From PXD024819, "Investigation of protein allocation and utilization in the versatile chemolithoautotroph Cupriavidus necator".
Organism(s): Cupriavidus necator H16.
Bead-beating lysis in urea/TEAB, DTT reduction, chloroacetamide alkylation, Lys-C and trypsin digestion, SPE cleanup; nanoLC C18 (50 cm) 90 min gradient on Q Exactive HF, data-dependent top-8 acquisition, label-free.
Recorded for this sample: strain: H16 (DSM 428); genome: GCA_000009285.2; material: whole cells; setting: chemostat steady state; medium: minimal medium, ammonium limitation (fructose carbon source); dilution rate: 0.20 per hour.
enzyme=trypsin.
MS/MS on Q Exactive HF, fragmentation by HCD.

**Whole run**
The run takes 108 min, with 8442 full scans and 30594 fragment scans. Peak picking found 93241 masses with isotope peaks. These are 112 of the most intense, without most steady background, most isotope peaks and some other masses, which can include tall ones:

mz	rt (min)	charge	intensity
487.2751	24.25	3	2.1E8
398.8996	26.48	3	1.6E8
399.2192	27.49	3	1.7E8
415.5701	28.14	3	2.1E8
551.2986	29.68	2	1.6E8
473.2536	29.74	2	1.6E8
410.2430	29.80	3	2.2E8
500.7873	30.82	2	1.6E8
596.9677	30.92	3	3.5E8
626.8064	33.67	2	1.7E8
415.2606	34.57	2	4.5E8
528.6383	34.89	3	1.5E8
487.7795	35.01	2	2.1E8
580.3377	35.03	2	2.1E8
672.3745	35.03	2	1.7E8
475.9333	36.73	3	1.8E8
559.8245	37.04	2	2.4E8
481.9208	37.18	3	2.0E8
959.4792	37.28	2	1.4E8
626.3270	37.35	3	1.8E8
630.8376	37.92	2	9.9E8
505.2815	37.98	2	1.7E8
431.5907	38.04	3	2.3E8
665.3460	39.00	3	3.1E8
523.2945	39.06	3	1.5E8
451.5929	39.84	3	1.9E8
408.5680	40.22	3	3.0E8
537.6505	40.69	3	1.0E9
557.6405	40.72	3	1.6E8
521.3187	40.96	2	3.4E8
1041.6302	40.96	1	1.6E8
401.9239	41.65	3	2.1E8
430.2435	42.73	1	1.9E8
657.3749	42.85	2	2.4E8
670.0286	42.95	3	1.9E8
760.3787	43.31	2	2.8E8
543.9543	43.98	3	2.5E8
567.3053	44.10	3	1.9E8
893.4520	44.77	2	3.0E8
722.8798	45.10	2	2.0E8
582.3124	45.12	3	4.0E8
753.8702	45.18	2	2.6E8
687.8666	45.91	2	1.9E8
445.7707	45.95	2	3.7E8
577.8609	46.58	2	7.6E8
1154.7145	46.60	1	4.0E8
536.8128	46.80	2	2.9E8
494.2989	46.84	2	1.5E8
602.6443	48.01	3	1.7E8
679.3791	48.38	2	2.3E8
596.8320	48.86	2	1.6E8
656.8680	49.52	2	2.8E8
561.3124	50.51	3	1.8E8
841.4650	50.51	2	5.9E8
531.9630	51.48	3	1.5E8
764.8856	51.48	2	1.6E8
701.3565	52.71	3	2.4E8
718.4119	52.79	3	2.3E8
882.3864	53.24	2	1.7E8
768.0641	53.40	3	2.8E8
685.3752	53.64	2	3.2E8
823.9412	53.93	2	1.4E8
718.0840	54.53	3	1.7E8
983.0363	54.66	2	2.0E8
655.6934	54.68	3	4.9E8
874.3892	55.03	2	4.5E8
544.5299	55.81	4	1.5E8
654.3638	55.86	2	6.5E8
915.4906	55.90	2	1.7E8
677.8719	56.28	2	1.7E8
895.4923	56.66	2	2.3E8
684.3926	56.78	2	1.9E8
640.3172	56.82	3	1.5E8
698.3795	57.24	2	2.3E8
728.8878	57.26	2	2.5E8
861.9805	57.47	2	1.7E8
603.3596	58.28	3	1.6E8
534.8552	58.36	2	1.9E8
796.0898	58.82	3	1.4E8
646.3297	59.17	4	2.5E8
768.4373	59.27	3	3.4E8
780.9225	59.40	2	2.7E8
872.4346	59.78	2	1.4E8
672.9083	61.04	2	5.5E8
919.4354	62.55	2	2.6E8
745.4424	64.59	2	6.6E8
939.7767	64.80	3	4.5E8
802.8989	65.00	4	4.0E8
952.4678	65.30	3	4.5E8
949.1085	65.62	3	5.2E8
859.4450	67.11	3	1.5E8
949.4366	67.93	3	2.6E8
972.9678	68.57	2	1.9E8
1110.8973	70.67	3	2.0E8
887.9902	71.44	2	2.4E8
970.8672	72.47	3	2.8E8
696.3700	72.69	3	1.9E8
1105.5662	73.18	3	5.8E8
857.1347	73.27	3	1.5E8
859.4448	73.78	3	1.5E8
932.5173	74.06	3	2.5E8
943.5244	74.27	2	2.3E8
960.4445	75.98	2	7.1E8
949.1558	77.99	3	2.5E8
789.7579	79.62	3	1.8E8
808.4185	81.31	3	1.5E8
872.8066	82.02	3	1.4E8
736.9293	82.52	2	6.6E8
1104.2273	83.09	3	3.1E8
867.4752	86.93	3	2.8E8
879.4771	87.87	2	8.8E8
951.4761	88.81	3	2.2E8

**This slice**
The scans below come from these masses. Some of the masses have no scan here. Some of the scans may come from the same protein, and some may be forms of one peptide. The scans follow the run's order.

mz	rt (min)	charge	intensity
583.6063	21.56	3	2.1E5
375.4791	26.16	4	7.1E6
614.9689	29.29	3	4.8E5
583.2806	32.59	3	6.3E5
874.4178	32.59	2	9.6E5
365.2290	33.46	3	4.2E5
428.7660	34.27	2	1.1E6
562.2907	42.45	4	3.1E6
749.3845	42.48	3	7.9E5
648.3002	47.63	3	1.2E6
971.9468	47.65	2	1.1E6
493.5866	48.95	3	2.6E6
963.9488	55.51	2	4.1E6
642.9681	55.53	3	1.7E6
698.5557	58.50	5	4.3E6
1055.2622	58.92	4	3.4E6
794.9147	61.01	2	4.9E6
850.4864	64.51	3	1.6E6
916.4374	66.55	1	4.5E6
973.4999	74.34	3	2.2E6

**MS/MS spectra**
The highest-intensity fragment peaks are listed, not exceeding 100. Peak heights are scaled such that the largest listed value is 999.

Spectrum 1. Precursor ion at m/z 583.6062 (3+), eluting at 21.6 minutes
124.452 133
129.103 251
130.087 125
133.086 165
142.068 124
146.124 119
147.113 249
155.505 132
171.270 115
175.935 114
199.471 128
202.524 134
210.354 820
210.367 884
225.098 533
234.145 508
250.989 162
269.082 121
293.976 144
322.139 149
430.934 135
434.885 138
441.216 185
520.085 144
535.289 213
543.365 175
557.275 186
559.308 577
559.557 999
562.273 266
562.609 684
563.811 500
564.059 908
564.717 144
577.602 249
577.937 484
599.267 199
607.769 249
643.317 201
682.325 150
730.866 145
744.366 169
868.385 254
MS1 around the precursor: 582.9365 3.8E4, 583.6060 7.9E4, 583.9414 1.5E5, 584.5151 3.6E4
Peak labels: y1-H2O+ = 129.103; y1-NH3+ = 130.087; y1+ = 147.113; b2+ = 225.098; y2+ = 234.145; int SAY = 322.139; b8++ = 441.216; y5+ = 535.289; precursor-CH4SO+++ = 562.273; precursor-H2O+++ = 577.602; precursor-NH3+++ = 577.937; b11++ = 607.769; b6+ = 643.317; y6+ = 682.325; b7+ = 744.366; y8+ = 868.385
Peptide call: HSAYIATHADM(ox)PGFSK
Confidence in the match: confident, 99%
Runners-up: none
Protein: Exopolyphosphatase (ppx, Q0K8Z6)

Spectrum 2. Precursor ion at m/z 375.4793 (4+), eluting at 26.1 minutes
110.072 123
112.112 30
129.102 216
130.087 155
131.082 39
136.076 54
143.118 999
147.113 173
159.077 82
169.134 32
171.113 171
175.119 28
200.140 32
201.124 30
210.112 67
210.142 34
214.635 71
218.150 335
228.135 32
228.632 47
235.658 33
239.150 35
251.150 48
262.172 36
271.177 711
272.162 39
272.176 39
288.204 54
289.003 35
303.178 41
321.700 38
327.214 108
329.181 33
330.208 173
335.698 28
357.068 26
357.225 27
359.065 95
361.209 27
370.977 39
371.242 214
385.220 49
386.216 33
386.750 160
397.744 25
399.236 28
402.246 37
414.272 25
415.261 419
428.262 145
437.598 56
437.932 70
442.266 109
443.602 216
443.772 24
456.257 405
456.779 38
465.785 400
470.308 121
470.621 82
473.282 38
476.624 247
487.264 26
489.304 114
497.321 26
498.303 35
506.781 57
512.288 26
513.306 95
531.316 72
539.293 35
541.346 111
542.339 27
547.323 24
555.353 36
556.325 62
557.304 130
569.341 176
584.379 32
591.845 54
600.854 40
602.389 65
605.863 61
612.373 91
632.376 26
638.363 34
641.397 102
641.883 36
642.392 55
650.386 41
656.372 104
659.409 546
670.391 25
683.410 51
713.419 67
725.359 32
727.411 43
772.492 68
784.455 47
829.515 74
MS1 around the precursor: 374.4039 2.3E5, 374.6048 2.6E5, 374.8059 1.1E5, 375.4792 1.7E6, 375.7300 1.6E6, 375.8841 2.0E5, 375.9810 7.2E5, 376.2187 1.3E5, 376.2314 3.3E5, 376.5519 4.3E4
Peak labels: none made
Peptide call: no peptide assigned

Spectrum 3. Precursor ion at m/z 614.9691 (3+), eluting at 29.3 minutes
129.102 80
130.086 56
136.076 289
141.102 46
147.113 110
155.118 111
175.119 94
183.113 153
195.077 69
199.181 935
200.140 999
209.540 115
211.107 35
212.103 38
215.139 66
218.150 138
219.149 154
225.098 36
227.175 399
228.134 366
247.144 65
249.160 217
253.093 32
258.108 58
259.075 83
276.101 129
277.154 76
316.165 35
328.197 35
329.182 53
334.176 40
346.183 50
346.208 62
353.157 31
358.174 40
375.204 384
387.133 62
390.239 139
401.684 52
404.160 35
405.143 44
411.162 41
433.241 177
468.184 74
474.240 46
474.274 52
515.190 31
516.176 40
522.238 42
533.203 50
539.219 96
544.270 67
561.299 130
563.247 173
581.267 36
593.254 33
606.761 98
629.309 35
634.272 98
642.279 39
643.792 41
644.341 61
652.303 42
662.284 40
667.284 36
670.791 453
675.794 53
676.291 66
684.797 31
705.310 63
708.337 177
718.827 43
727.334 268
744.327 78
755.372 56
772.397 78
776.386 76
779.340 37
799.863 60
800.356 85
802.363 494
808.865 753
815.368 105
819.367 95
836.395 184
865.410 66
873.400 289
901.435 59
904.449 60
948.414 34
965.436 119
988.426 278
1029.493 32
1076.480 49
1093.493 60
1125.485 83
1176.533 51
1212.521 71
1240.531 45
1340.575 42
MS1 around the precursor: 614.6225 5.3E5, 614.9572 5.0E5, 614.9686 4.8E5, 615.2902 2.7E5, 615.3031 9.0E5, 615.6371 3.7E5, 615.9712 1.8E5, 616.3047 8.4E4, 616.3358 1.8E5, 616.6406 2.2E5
Peak labels: immonium Y = 136.076; y1+ = 175.119; a2+ = 199.181; int SH = 225.098; b2+ = 227.175; int IY-CO = 249.160; int HD = 253.093; int IY = 277.154; int LGAS = 329.182; int YLG = 334.176; y3+ = 346.183; y6++ = 353.157; b3+ = 390.239; y7++ = 401.684; int ASHD = 411.162; y4+ = 474.240; y10++ = 563.247; y11++ = 606.761; y5+ = 634.272; y12++ = 642.279; y13-NH3++ = 662.284; y13++ = 670.791; y6+ = 705.310; y14-NH3++ = 718.827; y14++ = 727.334; y15-H2O++ = 799.863; y15-NH3++ = 800.356; y7+ = 802.363; y15++ = 808.865; y16++ = 865.410; y8+ = 873.400; y9+ = 988.426; y10+ = 1125.485; y11+ = 1212.521; y13+ = 1340.575
Peptide call: LIYLGASHDAPAC(cam)QGNR
Confidence in the match: confident, 99%
Runners-up: none
Protein: Exopolyphosphatase (ppx, Q0K8Z6)

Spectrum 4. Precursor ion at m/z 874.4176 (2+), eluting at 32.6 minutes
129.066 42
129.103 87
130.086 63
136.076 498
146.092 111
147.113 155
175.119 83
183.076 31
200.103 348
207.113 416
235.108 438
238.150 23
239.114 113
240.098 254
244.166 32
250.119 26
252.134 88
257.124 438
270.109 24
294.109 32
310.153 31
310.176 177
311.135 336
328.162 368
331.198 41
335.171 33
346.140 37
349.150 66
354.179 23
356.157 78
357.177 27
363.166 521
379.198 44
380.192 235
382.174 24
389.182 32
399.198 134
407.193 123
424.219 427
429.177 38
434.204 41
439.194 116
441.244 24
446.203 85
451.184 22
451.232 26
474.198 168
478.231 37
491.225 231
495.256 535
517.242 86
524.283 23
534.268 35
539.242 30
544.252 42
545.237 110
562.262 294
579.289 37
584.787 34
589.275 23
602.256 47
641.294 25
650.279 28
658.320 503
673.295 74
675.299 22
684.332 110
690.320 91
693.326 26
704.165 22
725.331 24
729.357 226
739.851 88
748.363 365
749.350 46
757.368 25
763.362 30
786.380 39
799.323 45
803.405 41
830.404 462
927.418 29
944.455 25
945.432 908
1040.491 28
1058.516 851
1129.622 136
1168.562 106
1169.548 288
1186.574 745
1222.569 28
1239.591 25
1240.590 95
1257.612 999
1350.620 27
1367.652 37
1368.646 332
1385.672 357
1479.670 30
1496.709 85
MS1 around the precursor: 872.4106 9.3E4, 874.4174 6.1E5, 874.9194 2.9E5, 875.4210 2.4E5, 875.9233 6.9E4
Peak labels: y1-H2O+ = 129.103; y1-NH3+ = 130.086; immonium Y = 136.076; y1+ = 147.113; int AQ = 200.103; a2+ = 207.113; b2+ = 235.108; int QQ = 257.124; y2+ = 310.176; int AQQ = 328.162; a3+ = 335.171; b3-NH3+ = 346.140; int YAN = 349.150; int QID = 357.177; b3+ = 363.166; int AQQA = 399.198; y3-NH3+ = 407.193; y3+ = 424.219; int QAQI = 441.244; int DTAY = 451.184; b4-NH3+ = 474.198; y4-NH3+ = 478.231; b4+ = 491.225; y4+ = 495.256; a5+ = 534.268; b5-H2O+ = 544.252; b5-NH3+ = 545.237; b5+ = 562.262; y10-H2O++ = 584.787; y5-NH3+ = 641.294; y5+ = 658.320; b6-NH3+ = 673.295; y12-H2O++ = 684.332; b6+ = 690.320; y6+ = 729.357; y13-H2O++ = 748.363; y13++ = 757.368; b7-NH3+ = 786.380; b7+ = 803.405; y7+ = 830.404; y8-H2O+ = 927.418; y8+ = 945.432; y9+ = 1058.516; y10-H2O+ = 1168.562; y10-NH3+ = 1169.548; y10+ = 1186.574; y11-H2O+ = 1239.591; y11-NH3+ = 1240.590; y11+ = 1257.612; y12-H2O+ = 1367.652; y12-NH3+ = 1368.646; y12+ = 1385.672; y13-NH3+ = 1496.709
Peptide call: YAQQAQIDTAYANYK
Confidence in the match: confident, 99%
Runners-up: none
Protein: Outer membrane protein assembly factor BamD (bamD, Q0KBQ3)

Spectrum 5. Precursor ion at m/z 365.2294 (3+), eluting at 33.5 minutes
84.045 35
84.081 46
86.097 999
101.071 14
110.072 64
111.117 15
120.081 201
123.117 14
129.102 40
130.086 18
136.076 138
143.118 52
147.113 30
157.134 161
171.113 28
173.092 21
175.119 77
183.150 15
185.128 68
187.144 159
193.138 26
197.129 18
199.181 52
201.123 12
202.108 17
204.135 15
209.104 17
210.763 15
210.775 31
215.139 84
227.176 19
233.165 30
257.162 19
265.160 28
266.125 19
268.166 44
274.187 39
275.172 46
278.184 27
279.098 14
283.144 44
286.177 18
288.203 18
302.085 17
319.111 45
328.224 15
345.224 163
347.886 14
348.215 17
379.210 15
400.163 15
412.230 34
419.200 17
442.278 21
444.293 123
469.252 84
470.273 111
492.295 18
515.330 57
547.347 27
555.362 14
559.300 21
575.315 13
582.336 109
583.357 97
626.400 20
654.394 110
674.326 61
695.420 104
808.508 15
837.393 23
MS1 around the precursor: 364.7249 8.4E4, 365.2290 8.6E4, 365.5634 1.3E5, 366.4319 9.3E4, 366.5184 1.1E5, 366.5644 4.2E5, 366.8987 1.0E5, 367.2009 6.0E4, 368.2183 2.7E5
Peak labels: immonium K-NH3 = 84.081; immonium L/I = 86.097; immonium H = 110.072; y1-H2O+ = 129.102; y1-NH3+ = 130.086; int LG-CO = 143.118; y1+ = 147.113; a2+ = 157.134; int LG = 171.113; int AT = 173.092; b2+ = 185.128; int TL-CO = 187.144; int TL-H2O = 197.129; int LL-CO = 199.181; y2+ = 204.135; int HA = 209.104; int TL = 215.139; int LL = 227.176; y3-H2O+ = 257.162; int GHA = 266.125; b3-H2O+ = 268.166; y3+ = 275.172; b3+ = 286.177; int TLL = 328.224; y7++ = 348.215; int LGHA = 379.210; y4+ = 412.230; y5+ = 469.252; y6+ = 582.336; y7+ = 695.420; y8+ = 808.508
Peptide call: LATLLLGHAGK
Confidence in the match: confident, 99%
Runners-up: none
Protein: Exopolyphosphatase (ppx, Q0K8Z6)

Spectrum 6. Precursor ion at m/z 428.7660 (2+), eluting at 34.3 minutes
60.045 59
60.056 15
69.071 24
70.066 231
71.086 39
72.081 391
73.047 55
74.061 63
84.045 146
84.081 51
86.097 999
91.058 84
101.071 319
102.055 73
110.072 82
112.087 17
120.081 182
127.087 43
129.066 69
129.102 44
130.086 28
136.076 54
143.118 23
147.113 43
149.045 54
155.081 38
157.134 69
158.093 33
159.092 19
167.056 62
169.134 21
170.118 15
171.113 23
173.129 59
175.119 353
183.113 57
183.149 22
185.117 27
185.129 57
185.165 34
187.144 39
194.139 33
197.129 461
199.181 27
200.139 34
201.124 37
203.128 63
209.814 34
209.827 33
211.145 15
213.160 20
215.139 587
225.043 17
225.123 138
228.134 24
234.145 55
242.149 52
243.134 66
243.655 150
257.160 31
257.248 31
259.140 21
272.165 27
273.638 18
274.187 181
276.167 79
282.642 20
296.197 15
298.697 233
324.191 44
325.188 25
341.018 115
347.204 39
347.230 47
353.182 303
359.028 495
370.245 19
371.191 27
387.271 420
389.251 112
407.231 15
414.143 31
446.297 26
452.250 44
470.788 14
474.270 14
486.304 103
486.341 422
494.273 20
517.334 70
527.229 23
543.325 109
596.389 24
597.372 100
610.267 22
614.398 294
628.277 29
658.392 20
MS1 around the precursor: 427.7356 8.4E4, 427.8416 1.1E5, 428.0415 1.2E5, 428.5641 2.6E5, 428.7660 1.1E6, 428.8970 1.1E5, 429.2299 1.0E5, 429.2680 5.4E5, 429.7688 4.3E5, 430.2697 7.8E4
Peak labels: immonium V = 72.081; immonium E-H2O = 84.045; immonium L/I = 86.097; immonium Q = 101.071; a1+ = 102.055; immonium R-NH3 = 112.087; y1-NH3+ = 158.093; y1+ = 175.119; int VL-CO = 185.165; int QV-CO = 200.139; int VL = 213.160; a2+ = 215.139; b2-H2O+ = 225.123; int QV = 228.134; int IQ = 242.149; b2+ = 243.134; y2-NH3+ = 257.160; y2+ = 274.187; b3-H2O+ = 353.182; y3-NH3+ = 370.245; b3+ = 371.191; y3+ = 387.271; b4-H2O+ = 452.250; y4+ = 486.341; y5-NH3+ = 597.372; y5+ = 614.398
Peptide call: EIQVLVR
Confidence in the match: fairly confident, 95%
Runners-up: none
Protein: Exopolyphosphatase (ppx, Q0K8Z6)

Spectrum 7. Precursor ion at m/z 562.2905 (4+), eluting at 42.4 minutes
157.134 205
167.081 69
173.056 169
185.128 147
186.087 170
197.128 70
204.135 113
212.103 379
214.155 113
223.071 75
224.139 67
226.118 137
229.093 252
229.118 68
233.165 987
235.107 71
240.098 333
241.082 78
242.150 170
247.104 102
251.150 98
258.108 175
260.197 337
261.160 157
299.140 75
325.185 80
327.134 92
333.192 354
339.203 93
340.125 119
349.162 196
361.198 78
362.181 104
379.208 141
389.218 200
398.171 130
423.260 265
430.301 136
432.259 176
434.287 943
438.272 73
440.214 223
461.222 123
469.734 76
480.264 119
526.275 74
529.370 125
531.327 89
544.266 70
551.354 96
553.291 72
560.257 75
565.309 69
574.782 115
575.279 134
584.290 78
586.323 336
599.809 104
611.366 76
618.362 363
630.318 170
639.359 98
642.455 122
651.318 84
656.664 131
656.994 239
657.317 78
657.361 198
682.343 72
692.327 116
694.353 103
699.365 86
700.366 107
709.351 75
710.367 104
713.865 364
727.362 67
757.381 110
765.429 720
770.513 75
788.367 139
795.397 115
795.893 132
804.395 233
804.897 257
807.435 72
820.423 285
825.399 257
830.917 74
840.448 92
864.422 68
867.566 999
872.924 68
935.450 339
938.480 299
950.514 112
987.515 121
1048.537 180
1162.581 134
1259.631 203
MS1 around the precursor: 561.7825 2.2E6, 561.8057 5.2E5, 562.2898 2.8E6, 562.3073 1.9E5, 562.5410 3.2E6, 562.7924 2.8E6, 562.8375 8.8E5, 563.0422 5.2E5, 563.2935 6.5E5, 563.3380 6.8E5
Peak labels: a2+ = 233.165; y2+ = 260.197; b2+ = 261.160; int PNI = 325.185; int HPN = 349.162; int QLH = 379.208; b3+ = 389.218; int YAY = 398.171; y3+ = 423.260; int YYL = 440.214; int PNHPN = 560.257; y4+ = 586.323; b10++ = 599.809; a5+ = 611.366; y10++ = 630.318; b5+ = 639.359; y5+ = 657.361; y17+++ = 700.366; b12++ = 713.865; b13++ = 795.397; b13++ 13C = 795.893; y13++ = 804.395; y13++ 13C = 804.897; y6+ = 820.423; b14++ = 830.917; y14++ = 872.924; y7+ = 935.450; b8+ = 987.515; y8+ = 1048.537; y9+ = 1162.581; y10+ = 1259.631
Peptide call: FIQLHPNHPNIDYAYYLK
Confidence in the match: confident, 99%
Runners-up: none
Protein: Outer membrane protein assembly factor BamD (bamD, Q0KBQ3)
Probable co-eluting peptide: EQPQLVILGK/2 at m/z 562.84, with y2+ = 204.135; b2+ = 258.108; y4+ = 430.301; y5+ = 529.370; y6+ = 642.455; y7+ = 770.513; y8+ = 867.566

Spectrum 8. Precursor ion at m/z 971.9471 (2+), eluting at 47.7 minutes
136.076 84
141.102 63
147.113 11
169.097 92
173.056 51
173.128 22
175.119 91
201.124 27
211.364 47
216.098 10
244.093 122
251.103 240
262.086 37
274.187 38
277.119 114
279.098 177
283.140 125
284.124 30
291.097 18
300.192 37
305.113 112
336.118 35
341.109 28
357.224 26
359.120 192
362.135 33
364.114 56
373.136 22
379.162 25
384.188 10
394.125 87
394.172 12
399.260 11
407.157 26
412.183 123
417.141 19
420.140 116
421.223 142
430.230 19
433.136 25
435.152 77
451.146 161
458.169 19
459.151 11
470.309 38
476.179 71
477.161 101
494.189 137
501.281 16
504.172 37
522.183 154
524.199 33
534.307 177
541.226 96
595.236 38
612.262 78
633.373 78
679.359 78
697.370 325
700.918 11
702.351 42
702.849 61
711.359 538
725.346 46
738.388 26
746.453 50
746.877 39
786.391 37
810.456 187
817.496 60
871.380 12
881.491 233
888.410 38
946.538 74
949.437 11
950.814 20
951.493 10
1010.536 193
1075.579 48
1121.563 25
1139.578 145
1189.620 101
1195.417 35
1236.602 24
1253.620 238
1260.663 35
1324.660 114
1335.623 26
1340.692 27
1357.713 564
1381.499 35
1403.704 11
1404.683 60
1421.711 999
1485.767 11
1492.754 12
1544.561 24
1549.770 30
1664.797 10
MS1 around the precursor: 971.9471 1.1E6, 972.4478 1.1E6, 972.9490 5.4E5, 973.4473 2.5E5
Peak labels: immonium Y = 136.076; int AP-CO = 141.102; int AP = 169.097; int DG = 173.056; y1+ = 175.119; int NE-CO = 216.098; int NE = 244.093; a2+ = 251.103; y2+ = 274.187; b2+ = 279.098; int PAN = 283.140; int YDG = 336.118; y3-CH4SO+ = 357.224; int NEE = 373.136; b3+ = 394.125; int YDGA = 407.157; int PANE = 412.183; y3+ = 421.223; b4-H2O+ = 433.136; b4+ = 451.146; y4-CH4SO+ = 470.309; a5+ = 494.189; b5-H2O+ = 504.172; b5+ = 522.183; y4+ = 534.307; int PANEE = 541.226; int PANEEA = 612.262; y5-CH4SO+ = 633.373; y12-CH4SO++ = 679.359; y5+ = 697.370; y12-H2O++ = 702.351; y12-NH3++ = 702.849; y12++ = 711.359; y6-CH4SO+ = 746.453; y13++ = 746.877; y6+ = 810.456; y7-CH4SO+ = 817.496; y7+ = 881.491; y8-CH4SO+ = 946.538; y8+ = 1010.536; y9-CH4SO+ = 1075.579; y9-H2O+ = 1121.563; y9+ = 1139.578; y10-CH4SO+ = 1189.620; y10-NH3+ = 1236.602; y10+ = 1253.620; y11-CH4SO+ = 1260.663; y11+ = 1324.660; y12-CH4SO+ = 1357.713; y12-H2O+ = 1403.704; y12-NH3+ = 1404.683; y12+ = 1421.711; y14-CH4SO+ = 1485.767; y13+ = 1492.754; y14+ = 1549.770; y15+ = 1664.797
Peptide call: DYDGAPANEEALYIM(ox)VR
Confidence in the match: confident, 99%
Runners-up: none
Protein: Outer membrane protein assembly factor BamD (bamD, Q0KBQ3)

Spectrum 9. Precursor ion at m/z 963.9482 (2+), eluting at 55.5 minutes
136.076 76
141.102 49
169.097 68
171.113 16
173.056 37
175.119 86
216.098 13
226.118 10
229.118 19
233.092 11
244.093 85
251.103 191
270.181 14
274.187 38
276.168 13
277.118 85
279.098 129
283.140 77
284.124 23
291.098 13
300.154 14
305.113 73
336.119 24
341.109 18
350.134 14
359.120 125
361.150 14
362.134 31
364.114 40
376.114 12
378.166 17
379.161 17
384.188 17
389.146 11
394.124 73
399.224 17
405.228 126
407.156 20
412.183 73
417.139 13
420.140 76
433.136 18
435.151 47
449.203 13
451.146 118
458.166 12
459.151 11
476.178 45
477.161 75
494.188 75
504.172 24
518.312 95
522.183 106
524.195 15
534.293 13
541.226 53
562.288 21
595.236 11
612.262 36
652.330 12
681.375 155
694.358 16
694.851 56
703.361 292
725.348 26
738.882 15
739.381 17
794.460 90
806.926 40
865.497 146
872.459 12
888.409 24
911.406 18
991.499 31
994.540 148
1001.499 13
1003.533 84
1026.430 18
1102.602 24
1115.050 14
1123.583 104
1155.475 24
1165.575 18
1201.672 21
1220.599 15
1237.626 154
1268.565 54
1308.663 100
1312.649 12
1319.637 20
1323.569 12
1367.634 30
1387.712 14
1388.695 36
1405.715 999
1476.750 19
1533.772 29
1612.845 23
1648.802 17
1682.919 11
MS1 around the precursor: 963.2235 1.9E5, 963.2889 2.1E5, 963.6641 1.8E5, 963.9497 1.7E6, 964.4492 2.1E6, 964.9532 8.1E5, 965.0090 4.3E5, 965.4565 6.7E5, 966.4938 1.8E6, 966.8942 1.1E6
Relative to scan 8, this peptide measures about 16.00 Da lighter. Recurring here: that scan's b2+, b3+, b4+, b5+, y1+ and y2+. Shifted by that mass: scan 8's y3+ to 405.228, y4+ to 518.312, y5+ to 681.375, y6+ to 794.460, y7+ to 865.497.
Peak labels: immonium Y = 136.076; int AP-CO = 141.102; int AP = 169.097; int DG = 173.056; y1+ = 175.119; int NE-CO = 216.098; int GAP = 226.118; int NE = 244.093; a2+ = 251.103; y2+ = 274.187; b2+ = 279.098; int PAN = 283.140; int YDG = 336.119; b3-H2O+ = 376.114; b3+ = 394.124; y3+ = 405.228; int YDGA = 407.156; int PANE = 412.183; b4-H2O+ = 433.136; b4+ = 451.146; a5+ = 494.188; b5-H2O+ = 504.172; y4+ = 518.312; b5+ = 522.183; int PANEE = 541.226; int PANEEA = 612.262; y5+ = 681.375; y12-H2O++ = 694.358; y12-NH3++ = 694.851; y12++ = 703.361; y13++ = 738.882; y13++ 13C = 739.381; y6+ = 794.460; y7+ = 865.497; y8+ = 994.540; y9+ = 1123.583; y10-NH3+ = 1220.599; y10+ = 1237.626; y11+ = 1308.663; y12-H2O+ = 1387.712; y12-NH3+ = 1388.695; y12+ = 1405.715; y13+ = 1476.750; y14+ = 1533.772; y15+ = 1648.802
Peptide call: DYDGAPANEEALYIMVR
Confidence in the match: confident, 99%
Runners-up: none
Protein: Outer membrane protein assembly factor BamD (bamD, Q0KBQ3)

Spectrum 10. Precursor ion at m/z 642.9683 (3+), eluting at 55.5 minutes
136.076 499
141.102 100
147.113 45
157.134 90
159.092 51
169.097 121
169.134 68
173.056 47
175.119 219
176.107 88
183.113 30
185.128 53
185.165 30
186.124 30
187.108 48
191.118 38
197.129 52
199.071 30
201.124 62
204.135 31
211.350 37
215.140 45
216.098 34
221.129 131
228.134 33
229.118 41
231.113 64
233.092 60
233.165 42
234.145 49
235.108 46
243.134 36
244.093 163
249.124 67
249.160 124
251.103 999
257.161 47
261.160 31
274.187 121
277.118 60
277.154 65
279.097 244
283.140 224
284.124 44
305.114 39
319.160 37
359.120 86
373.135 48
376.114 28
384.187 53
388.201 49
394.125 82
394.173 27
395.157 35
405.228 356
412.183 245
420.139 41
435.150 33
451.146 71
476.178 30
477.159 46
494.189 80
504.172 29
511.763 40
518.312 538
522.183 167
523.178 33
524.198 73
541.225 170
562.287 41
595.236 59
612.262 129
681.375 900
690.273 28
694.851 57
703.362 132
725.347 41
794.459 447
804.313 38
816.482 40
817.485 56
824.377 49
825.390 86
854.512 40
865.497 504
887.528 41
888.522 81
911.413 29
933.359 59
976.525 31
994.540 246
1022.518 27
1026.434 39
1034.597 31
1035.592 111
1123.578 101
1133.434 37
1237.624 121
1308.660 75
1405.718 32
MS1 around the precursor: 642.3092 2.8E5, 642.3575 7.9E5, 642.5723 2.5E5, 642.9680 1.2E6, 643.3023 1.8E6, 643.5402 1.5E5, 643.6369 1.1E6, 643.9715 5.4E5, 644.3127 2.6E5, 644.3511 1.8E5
The same neutral mass as scan 9, in a different charge state and at about the same time. Recurring here: scan 9's y6+, y7+, y8+, y9+, y10+, y11+, y12+ and y12++.
Peak labels: immonium Y = 136.076; int AP-CO = 141.102; int AL-CO = 157.134; int AP = 169.097; int DG = 173.056; y1+ = 175.119; int AL = 185.128; int NE-CO = 216.098; int NE = 244.093; int LY-CO = 249.160; a2+ = 251.103; y2-NH3+ = 257.161; y2+ = 274.187; int LY = 277.154; b2+ = 279.097; int PAN = 283.140; int NEE = 373.135; b3-H2O+ = 376.114; y3-NH3+ = 388.201; b3+ = 394.125; y3+ = 405.228; int PANE = 412.183; b4+ = 451.146; a5+ = 494.189; b5-H2O+ = 504.172; y4+ = 518.312; b5+ = 522.183; int PANEE = 541.225; int PANEEA = 612.262; y5+ = 681.375; b7+ = 690.273; y12-NH3++ = 694.851; y12++ = 703.362; y6+ = 794.459; b8+ = 804.313; y7+ = 865.497; b9+ = 933.359; y8-H2O+ = 976.525; y8+ = 994.540; y9+ = 1123.578; b11+ = 1133.434; y10+ = 1237.624; y11+ = 1308.660; y12+ = 1405.718
Peptide call: DYDGAPANEEALYIMVR
Confidence in the match: confident, 99%
Runners-up: none
Protein: Outer membrane protein assembly factor BamD (bamD, Q0KBQ3)

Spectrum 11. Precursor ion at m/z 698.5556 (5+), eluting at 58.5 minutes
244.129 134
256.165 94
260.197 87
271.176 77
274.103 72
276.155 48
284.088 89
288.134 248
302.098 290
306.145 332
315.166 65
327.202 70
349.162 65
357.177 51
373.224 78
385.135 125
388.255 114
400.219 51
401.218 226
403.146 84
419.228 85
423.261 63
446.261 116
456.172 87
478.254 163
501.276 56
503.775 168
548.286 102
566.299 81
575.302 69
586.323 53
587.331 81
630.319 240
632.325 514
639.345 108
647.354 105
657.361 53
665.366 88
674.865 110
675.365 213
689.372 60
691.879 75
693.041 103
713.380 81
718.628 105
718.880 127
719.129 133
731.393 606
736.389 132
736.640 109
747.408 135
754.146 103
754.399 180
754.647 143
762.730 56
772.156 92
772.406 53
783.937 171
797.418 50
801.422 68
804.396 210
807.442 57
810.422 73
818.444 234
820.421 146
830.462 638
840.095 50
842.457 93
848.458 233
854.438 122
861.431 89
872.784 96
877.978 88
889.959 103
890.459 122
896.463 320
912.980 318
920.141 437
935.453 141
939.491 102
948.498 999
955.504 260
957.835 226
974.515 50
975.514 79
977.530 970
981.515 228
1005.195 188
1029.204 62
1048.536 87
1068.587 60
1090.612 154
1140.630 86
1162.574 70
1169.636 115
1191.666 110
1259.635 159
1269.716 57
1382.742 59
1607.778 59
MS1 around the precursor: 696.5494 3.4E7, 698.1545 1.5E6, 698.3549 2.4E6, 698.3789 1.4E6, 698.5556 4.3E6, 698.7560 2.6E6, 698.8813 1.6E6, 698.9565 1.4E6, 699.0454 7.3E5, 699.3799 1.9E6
Peak labels: int TAA = 244.129; int AAL = 256.165; y2+ = 260.197; a3+ = 274.103; b3-H2O+ = 284.088; b3+ = 302.098; int TAAA = 315.166; int AAAL = 327.202; int HPN = 349.162; int AAVD = 357.177; b4-H2O+ = 385.135; b4+ = 403.146; y3+ = 423.261; b5-H2O+ = 456.172; y4+ = 586.323; y4+ 13C = 587.331; y10++ = 630.319; y5+ = 657.361; y19+++ = 801.422; y13++ = 804.396; y6+ = 820.421; y21+++ = 872.784; y22+++ = 896.463; y23+++ = 920.141; y7+ = 935.453; y24+++ = 957.835; y25+++ = 981.515; y26+++ = 1005.195; y8+ = 1048.536; y9+ = 1162.574; y10+ = 1259.635; y13+ = 1607.778
Peptide call: DGETAAALAAVDRFIQLHPNHPNIDYAYYLK with an M+2 precursor
Confidence in the match: confident, 99%
Runners-up: none
Protein: Outer membrane protein assembly factor BamD (bamD, Q0KBQ3)

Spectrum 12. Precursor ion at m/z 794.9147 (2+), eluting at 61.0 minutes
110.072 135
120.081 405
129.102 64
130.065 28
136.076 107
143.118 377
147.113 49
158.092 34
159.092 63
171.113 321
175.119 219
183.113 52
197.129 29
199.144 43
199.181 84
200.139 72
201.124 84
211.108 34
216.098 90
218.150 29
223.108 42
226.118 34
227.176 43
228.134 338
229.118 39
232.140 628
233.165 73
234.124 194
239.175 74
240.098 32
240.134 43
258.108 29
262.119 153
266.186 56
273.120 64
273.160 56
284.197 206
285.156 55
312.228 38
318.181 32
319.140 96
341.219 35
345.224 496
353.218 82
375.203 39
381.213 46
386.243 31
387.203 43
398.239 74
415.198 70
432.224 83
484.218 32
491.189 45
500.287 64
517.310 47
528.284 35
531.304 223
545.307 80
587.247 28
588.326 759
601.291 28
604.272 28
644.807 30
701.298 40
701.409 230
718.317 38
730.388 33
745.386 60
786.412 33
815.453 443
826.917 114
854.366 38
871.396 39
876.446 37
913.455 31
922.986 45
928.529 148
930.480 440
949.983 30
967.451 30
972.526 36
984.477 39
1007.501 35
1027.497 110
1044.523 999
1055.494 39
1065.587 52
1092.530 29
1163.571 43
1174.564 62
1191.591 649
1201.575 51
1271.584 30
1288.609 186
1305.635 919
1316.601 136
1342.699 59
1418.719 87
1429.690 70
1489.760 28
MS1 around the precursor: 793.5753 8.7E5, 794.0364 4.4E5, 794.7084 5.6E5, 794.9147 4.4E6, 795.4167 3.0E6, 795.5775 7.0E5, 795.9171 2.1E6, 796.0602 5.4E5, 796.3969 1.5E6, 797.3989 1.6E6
Peak labels: immonium F = 120.081; a2+ = 143.118; y1-NH3+ = 158.092; immonium W = 159.092; b2+ = 171.113; y1+ = 175.119; int LI-CO = 199.181; int IN-CO = 200.139; int LI = 227.176; int IN = 228.134; y2+ = 232.140; int NF-CO = 234.124; int NF = 262.119; b3-H2O+ = 266.186; b3+ = 284.197; int NLG = 285.156; int LIN = 341.219; y3+ = 345.224; int INF = 375.203; b4-NH3+ = 381.213; b4+ = 398.239; int NFND = 491.189; a5+ = 517.310; b5-NH3+ = 528.284; y4+ = 531.304; b5+ = 545.307; y5+ = 588.326; y11-NH3++ = 644.807; y6+ = 701.409; y7+ = 815.453; b8-NH3+ = 871.396; y8-NH3+ = 913.455; y8+ = 930.480; b9-NH3+ = 984.477; y9-NH3+ = 1027.497; y9+ = 1044.523; y10-NH3+ = 1174.564; y10+ = 1191.591; y11-NH3+ = 1288.609; y11+ = 1305.635; y12+ = 1418.719
Peptide call: GLINFNDNLGWLGR
Confidence in the match: confident, 99%
Runners-up: none
Protein: Outer membrane protein assembly factor BamD (bamD, Q0KBQ3)

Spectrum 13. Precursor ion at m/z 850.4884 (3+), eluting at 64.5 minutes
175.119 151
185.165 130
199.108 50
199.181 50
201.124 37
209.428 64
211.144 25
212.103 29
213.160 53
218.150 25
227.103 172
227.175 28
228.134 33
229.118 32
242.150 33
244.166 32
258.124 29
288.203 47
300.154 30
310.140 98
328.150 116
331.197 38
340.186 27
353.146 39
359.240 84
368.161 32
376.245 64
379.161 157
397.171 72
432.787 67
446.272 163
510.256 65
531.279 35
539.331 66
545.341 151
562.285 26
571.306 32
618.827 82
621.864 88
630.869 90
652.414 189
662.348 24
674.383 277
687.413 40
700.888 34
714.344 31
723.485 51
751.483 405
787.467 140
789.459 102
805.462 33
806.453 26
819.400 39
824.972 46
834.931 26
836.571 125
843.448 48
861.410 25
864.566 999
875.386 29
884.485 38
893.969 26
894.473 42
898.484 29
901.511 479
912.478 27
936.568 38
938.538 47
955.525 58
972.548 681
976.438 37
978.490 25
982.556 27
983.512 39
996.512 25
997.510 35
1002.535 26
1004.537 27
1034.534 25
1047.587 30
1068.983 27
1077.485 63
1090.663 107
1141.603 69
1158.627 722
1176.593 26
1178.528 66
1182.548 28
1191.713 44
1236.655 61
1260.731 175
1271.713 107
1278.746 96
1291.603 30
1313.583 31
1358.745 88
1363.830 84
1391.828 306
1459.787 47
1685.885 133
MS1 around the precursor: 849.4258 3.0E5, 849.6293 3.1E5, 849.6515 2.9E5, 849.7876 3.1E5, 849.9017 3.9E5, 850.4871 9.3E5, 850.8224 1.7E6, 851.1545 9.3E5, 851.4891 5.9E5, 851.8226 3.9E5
Peak labels: y1+ = 175.119; int IV-CO = 185.165; int PT = 199.108; int SL = 201.124; int LP = 211.144; int IV = 213.160; int PE = 227.103; int NL = 228.134; int EV = 229.118; int WA = 258.124; y2+ = 288.203; int PET-H2O = 310.140; int PET = 328.150; int LPE = 340.186; y3+ = 359.240; b7++ = 376.245; b8++ = 432.787; y4+ = 446.272; b5+ = 539.331; y5+ = 545.341; y10-NH3++ = 571.306; b12-H2O++ = 630.869; b6+ = 652.414; y6+ = 674.383; b13-H2O++ = 687.413; int PETSLW = 714.344; a7+ = 723.485; b7+ = 751.483; y7+ = 787.467; b14++ = 789.459; b15++ = 824.972; y15-NH3++ = 834.931; a8+ = 836.571; y15++ = 843.448; b8+ = 864.566; y8-NH3+ = 884.485; y8+ = 901.511; b17++ = 938.538; y9-NH3+ = 955.525; y9+ = 972.548; b10+ = 1090.663; y10-NH3+ = 1141.603; y10+ = 1158.627; b11+ = 1191.713; b12-H2O+ = 1260.731; y11+ = 1271.713; b12+ = 1278.746; y12+ = 1358.745; a13+ = 1363.830; b13+ = 1391.828; y13+ = 1459.787; y15+ = 1685.885
Peptide call: RLPTAIVLPETSLWANLEVSALR
Confidence in the match: confident, 99%
Runners-up: none
Protein: Acyl-CoA synthetase (AMP-forming)/AMP-acid ligase II (H16_A2794, Q0K7Z8)

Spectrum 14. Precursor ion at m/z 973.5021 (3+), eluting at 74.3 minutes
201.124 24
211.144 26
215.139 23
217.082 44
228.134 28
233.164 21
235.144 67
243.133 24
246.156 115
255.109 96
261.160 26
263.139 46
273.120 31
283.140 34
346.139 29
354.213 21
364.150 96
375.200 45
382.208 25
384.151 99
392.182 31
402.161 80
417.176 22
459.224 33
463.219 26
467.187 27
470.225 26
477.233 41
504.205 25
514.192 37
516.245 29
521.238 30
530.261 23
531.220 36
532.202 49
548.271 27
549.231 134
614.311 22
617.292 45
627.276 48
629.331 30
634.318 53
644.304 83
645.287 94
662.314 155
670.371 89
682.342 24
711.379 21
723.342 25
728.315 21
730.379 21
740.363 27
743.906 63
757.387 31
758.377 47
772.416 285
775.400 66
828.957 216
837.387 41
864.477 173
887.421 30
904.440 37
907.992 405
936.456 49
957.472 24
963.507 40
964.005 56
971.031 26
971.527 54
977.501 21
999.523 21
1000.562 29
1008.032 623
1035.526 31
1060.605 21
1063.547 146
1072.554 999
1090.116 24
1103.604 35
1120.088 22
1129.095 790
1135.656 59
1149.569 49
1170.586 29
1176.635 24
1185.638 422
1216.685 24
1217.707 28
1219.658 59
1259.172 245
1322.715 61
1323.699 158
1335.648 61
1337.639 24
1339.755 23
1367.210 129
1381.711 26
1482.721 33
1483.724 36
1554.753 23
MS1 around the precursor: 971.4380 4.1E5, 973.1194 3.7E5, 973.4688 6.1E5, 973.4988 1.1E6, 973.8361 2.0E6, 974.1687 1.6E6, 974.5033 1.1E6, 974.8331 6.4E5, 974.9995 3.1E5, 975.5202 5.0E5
Peak labels: int PI = 211.144; int IE-CO = 215.139; int SE = 217.082; int FL-CO = 233.164; int IE = 243.133; y2+ = 246.156; b3-H2O+ = 255.109; int FL = 261.160; b3+ = 273.120; int SEF-H2O = 346.139; int SEF = 364.150; y3+ = 375.200; b4-H2O+ = 384.151; b4+ = 402.161; int SEFL = 477.233; a5+ = 521.238; b5-H2O+ = 531.220; b5-NH3+ = 532.202; b5+ = 549.231; a6+ = 634.318; b6-H2O+ = 644.304; b6-NH3+ = 645.287; b6+ = 662.314; y12++ = 670.371; y13++ = 743.906; b7-H2O+ = 757.387; b7-NH3+ = 758.377; y14++ = 772.416; b7+ = 775.400; y15++ = 828.957; y16++ = 864.477; b8-NH3+ = 887.421; b8+ = 904.440; y17++ = 907.992; b9-H2O+ = 957.472; y18-H2O++ = 963.507; y18-NH3++ = 964.005; y19-NH3++ = 999.523; y9+ = 1000.562; y19++ = 1008.032; y20-H2O++ = 1063.547; y20++ = 1072.554; y21-H2O++ = 1120.088; y21++ = 1129.095; y22-H2O++ = 1176.635; y22++ = 1185.638; y23++ = 1259.172; y12-NH3+ = 1322.715; y24++ = 1323.699; y25++ = 1367.210
Peptide call: NASEFLIEAESALGFPIEVIAGREEAR
Confidence in the match: confident, 99%
Runners-up: none
Protein: Exopolyphosphatase (ppx, Q0K8Z6)

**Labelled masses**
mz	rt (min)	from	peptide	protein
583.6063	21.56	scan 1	HSAYIATHADM(ox)PGFSK	ppx
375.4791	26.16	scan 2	not assigned	-
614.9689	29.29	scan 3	LIYLGASHDAPAC(cam)QGNR	ppx
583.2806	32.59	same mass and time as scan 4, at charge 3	YAQQAQIDTAYANYK	bamD
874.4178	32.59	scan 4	YAQQAQIDTAYANYK	bamD
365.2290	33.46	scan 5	LATLLLGHAGK	ppx
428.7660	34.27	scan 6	EIQVLVR	ppx
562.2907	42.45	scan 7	FIQLHPNHPNIDYAYYLK	bamD
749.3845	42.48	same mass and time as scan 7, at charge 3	FIQLHPNHPNIDYAYYLK	bamD
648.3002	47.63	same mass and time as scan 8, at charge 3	DYDGAPANEEALYIM(ox)VR	bamD
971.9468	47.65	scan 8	DYDGAPANEEALYIM(ox)VR	bamD
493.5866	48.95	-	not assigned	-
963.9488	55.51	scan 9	DYDGAPANEEALYIMVR	bamD
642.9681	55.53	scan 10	DYDGAPANEEALYIMVR	bamD
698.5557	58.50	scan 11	DGETAAALAAVDRFIQLHPNHPNIDYAYYLK with an M+2 precursor	bamD
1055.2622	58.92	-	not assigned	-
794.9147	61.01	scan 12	GLINFNDNLGWLGR	bamD
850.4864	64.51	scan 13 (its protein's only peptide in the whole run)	RLPTAIVLPETSLWANLEVSALR	Acyl-CoA synthetase (AMP-forming)/AMP-acid ligase II (Q0K7Z8) (rests on one peptide)
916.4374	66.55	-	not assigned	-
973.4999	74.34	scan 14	NASEFLIEAESALGFPIEVIAGREEAR	ppx

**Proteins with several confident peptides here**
- Scans 1, 3, 5, 6 and 14: 5 peptides of Exopolyphosphatase (ppx, Q0K8Z6). These scans cover residues 100-143, 201-207, 391-406 and 412-422 of its 510 residues.
- Scans 4, 7, 8, 9, 10, 11 and 12: 5 peptides of Outer membrane protein assembly factor BamD (bamD, Q0KBQ3). These scans cover residues 80-139 and 217-233 of its 276 residues.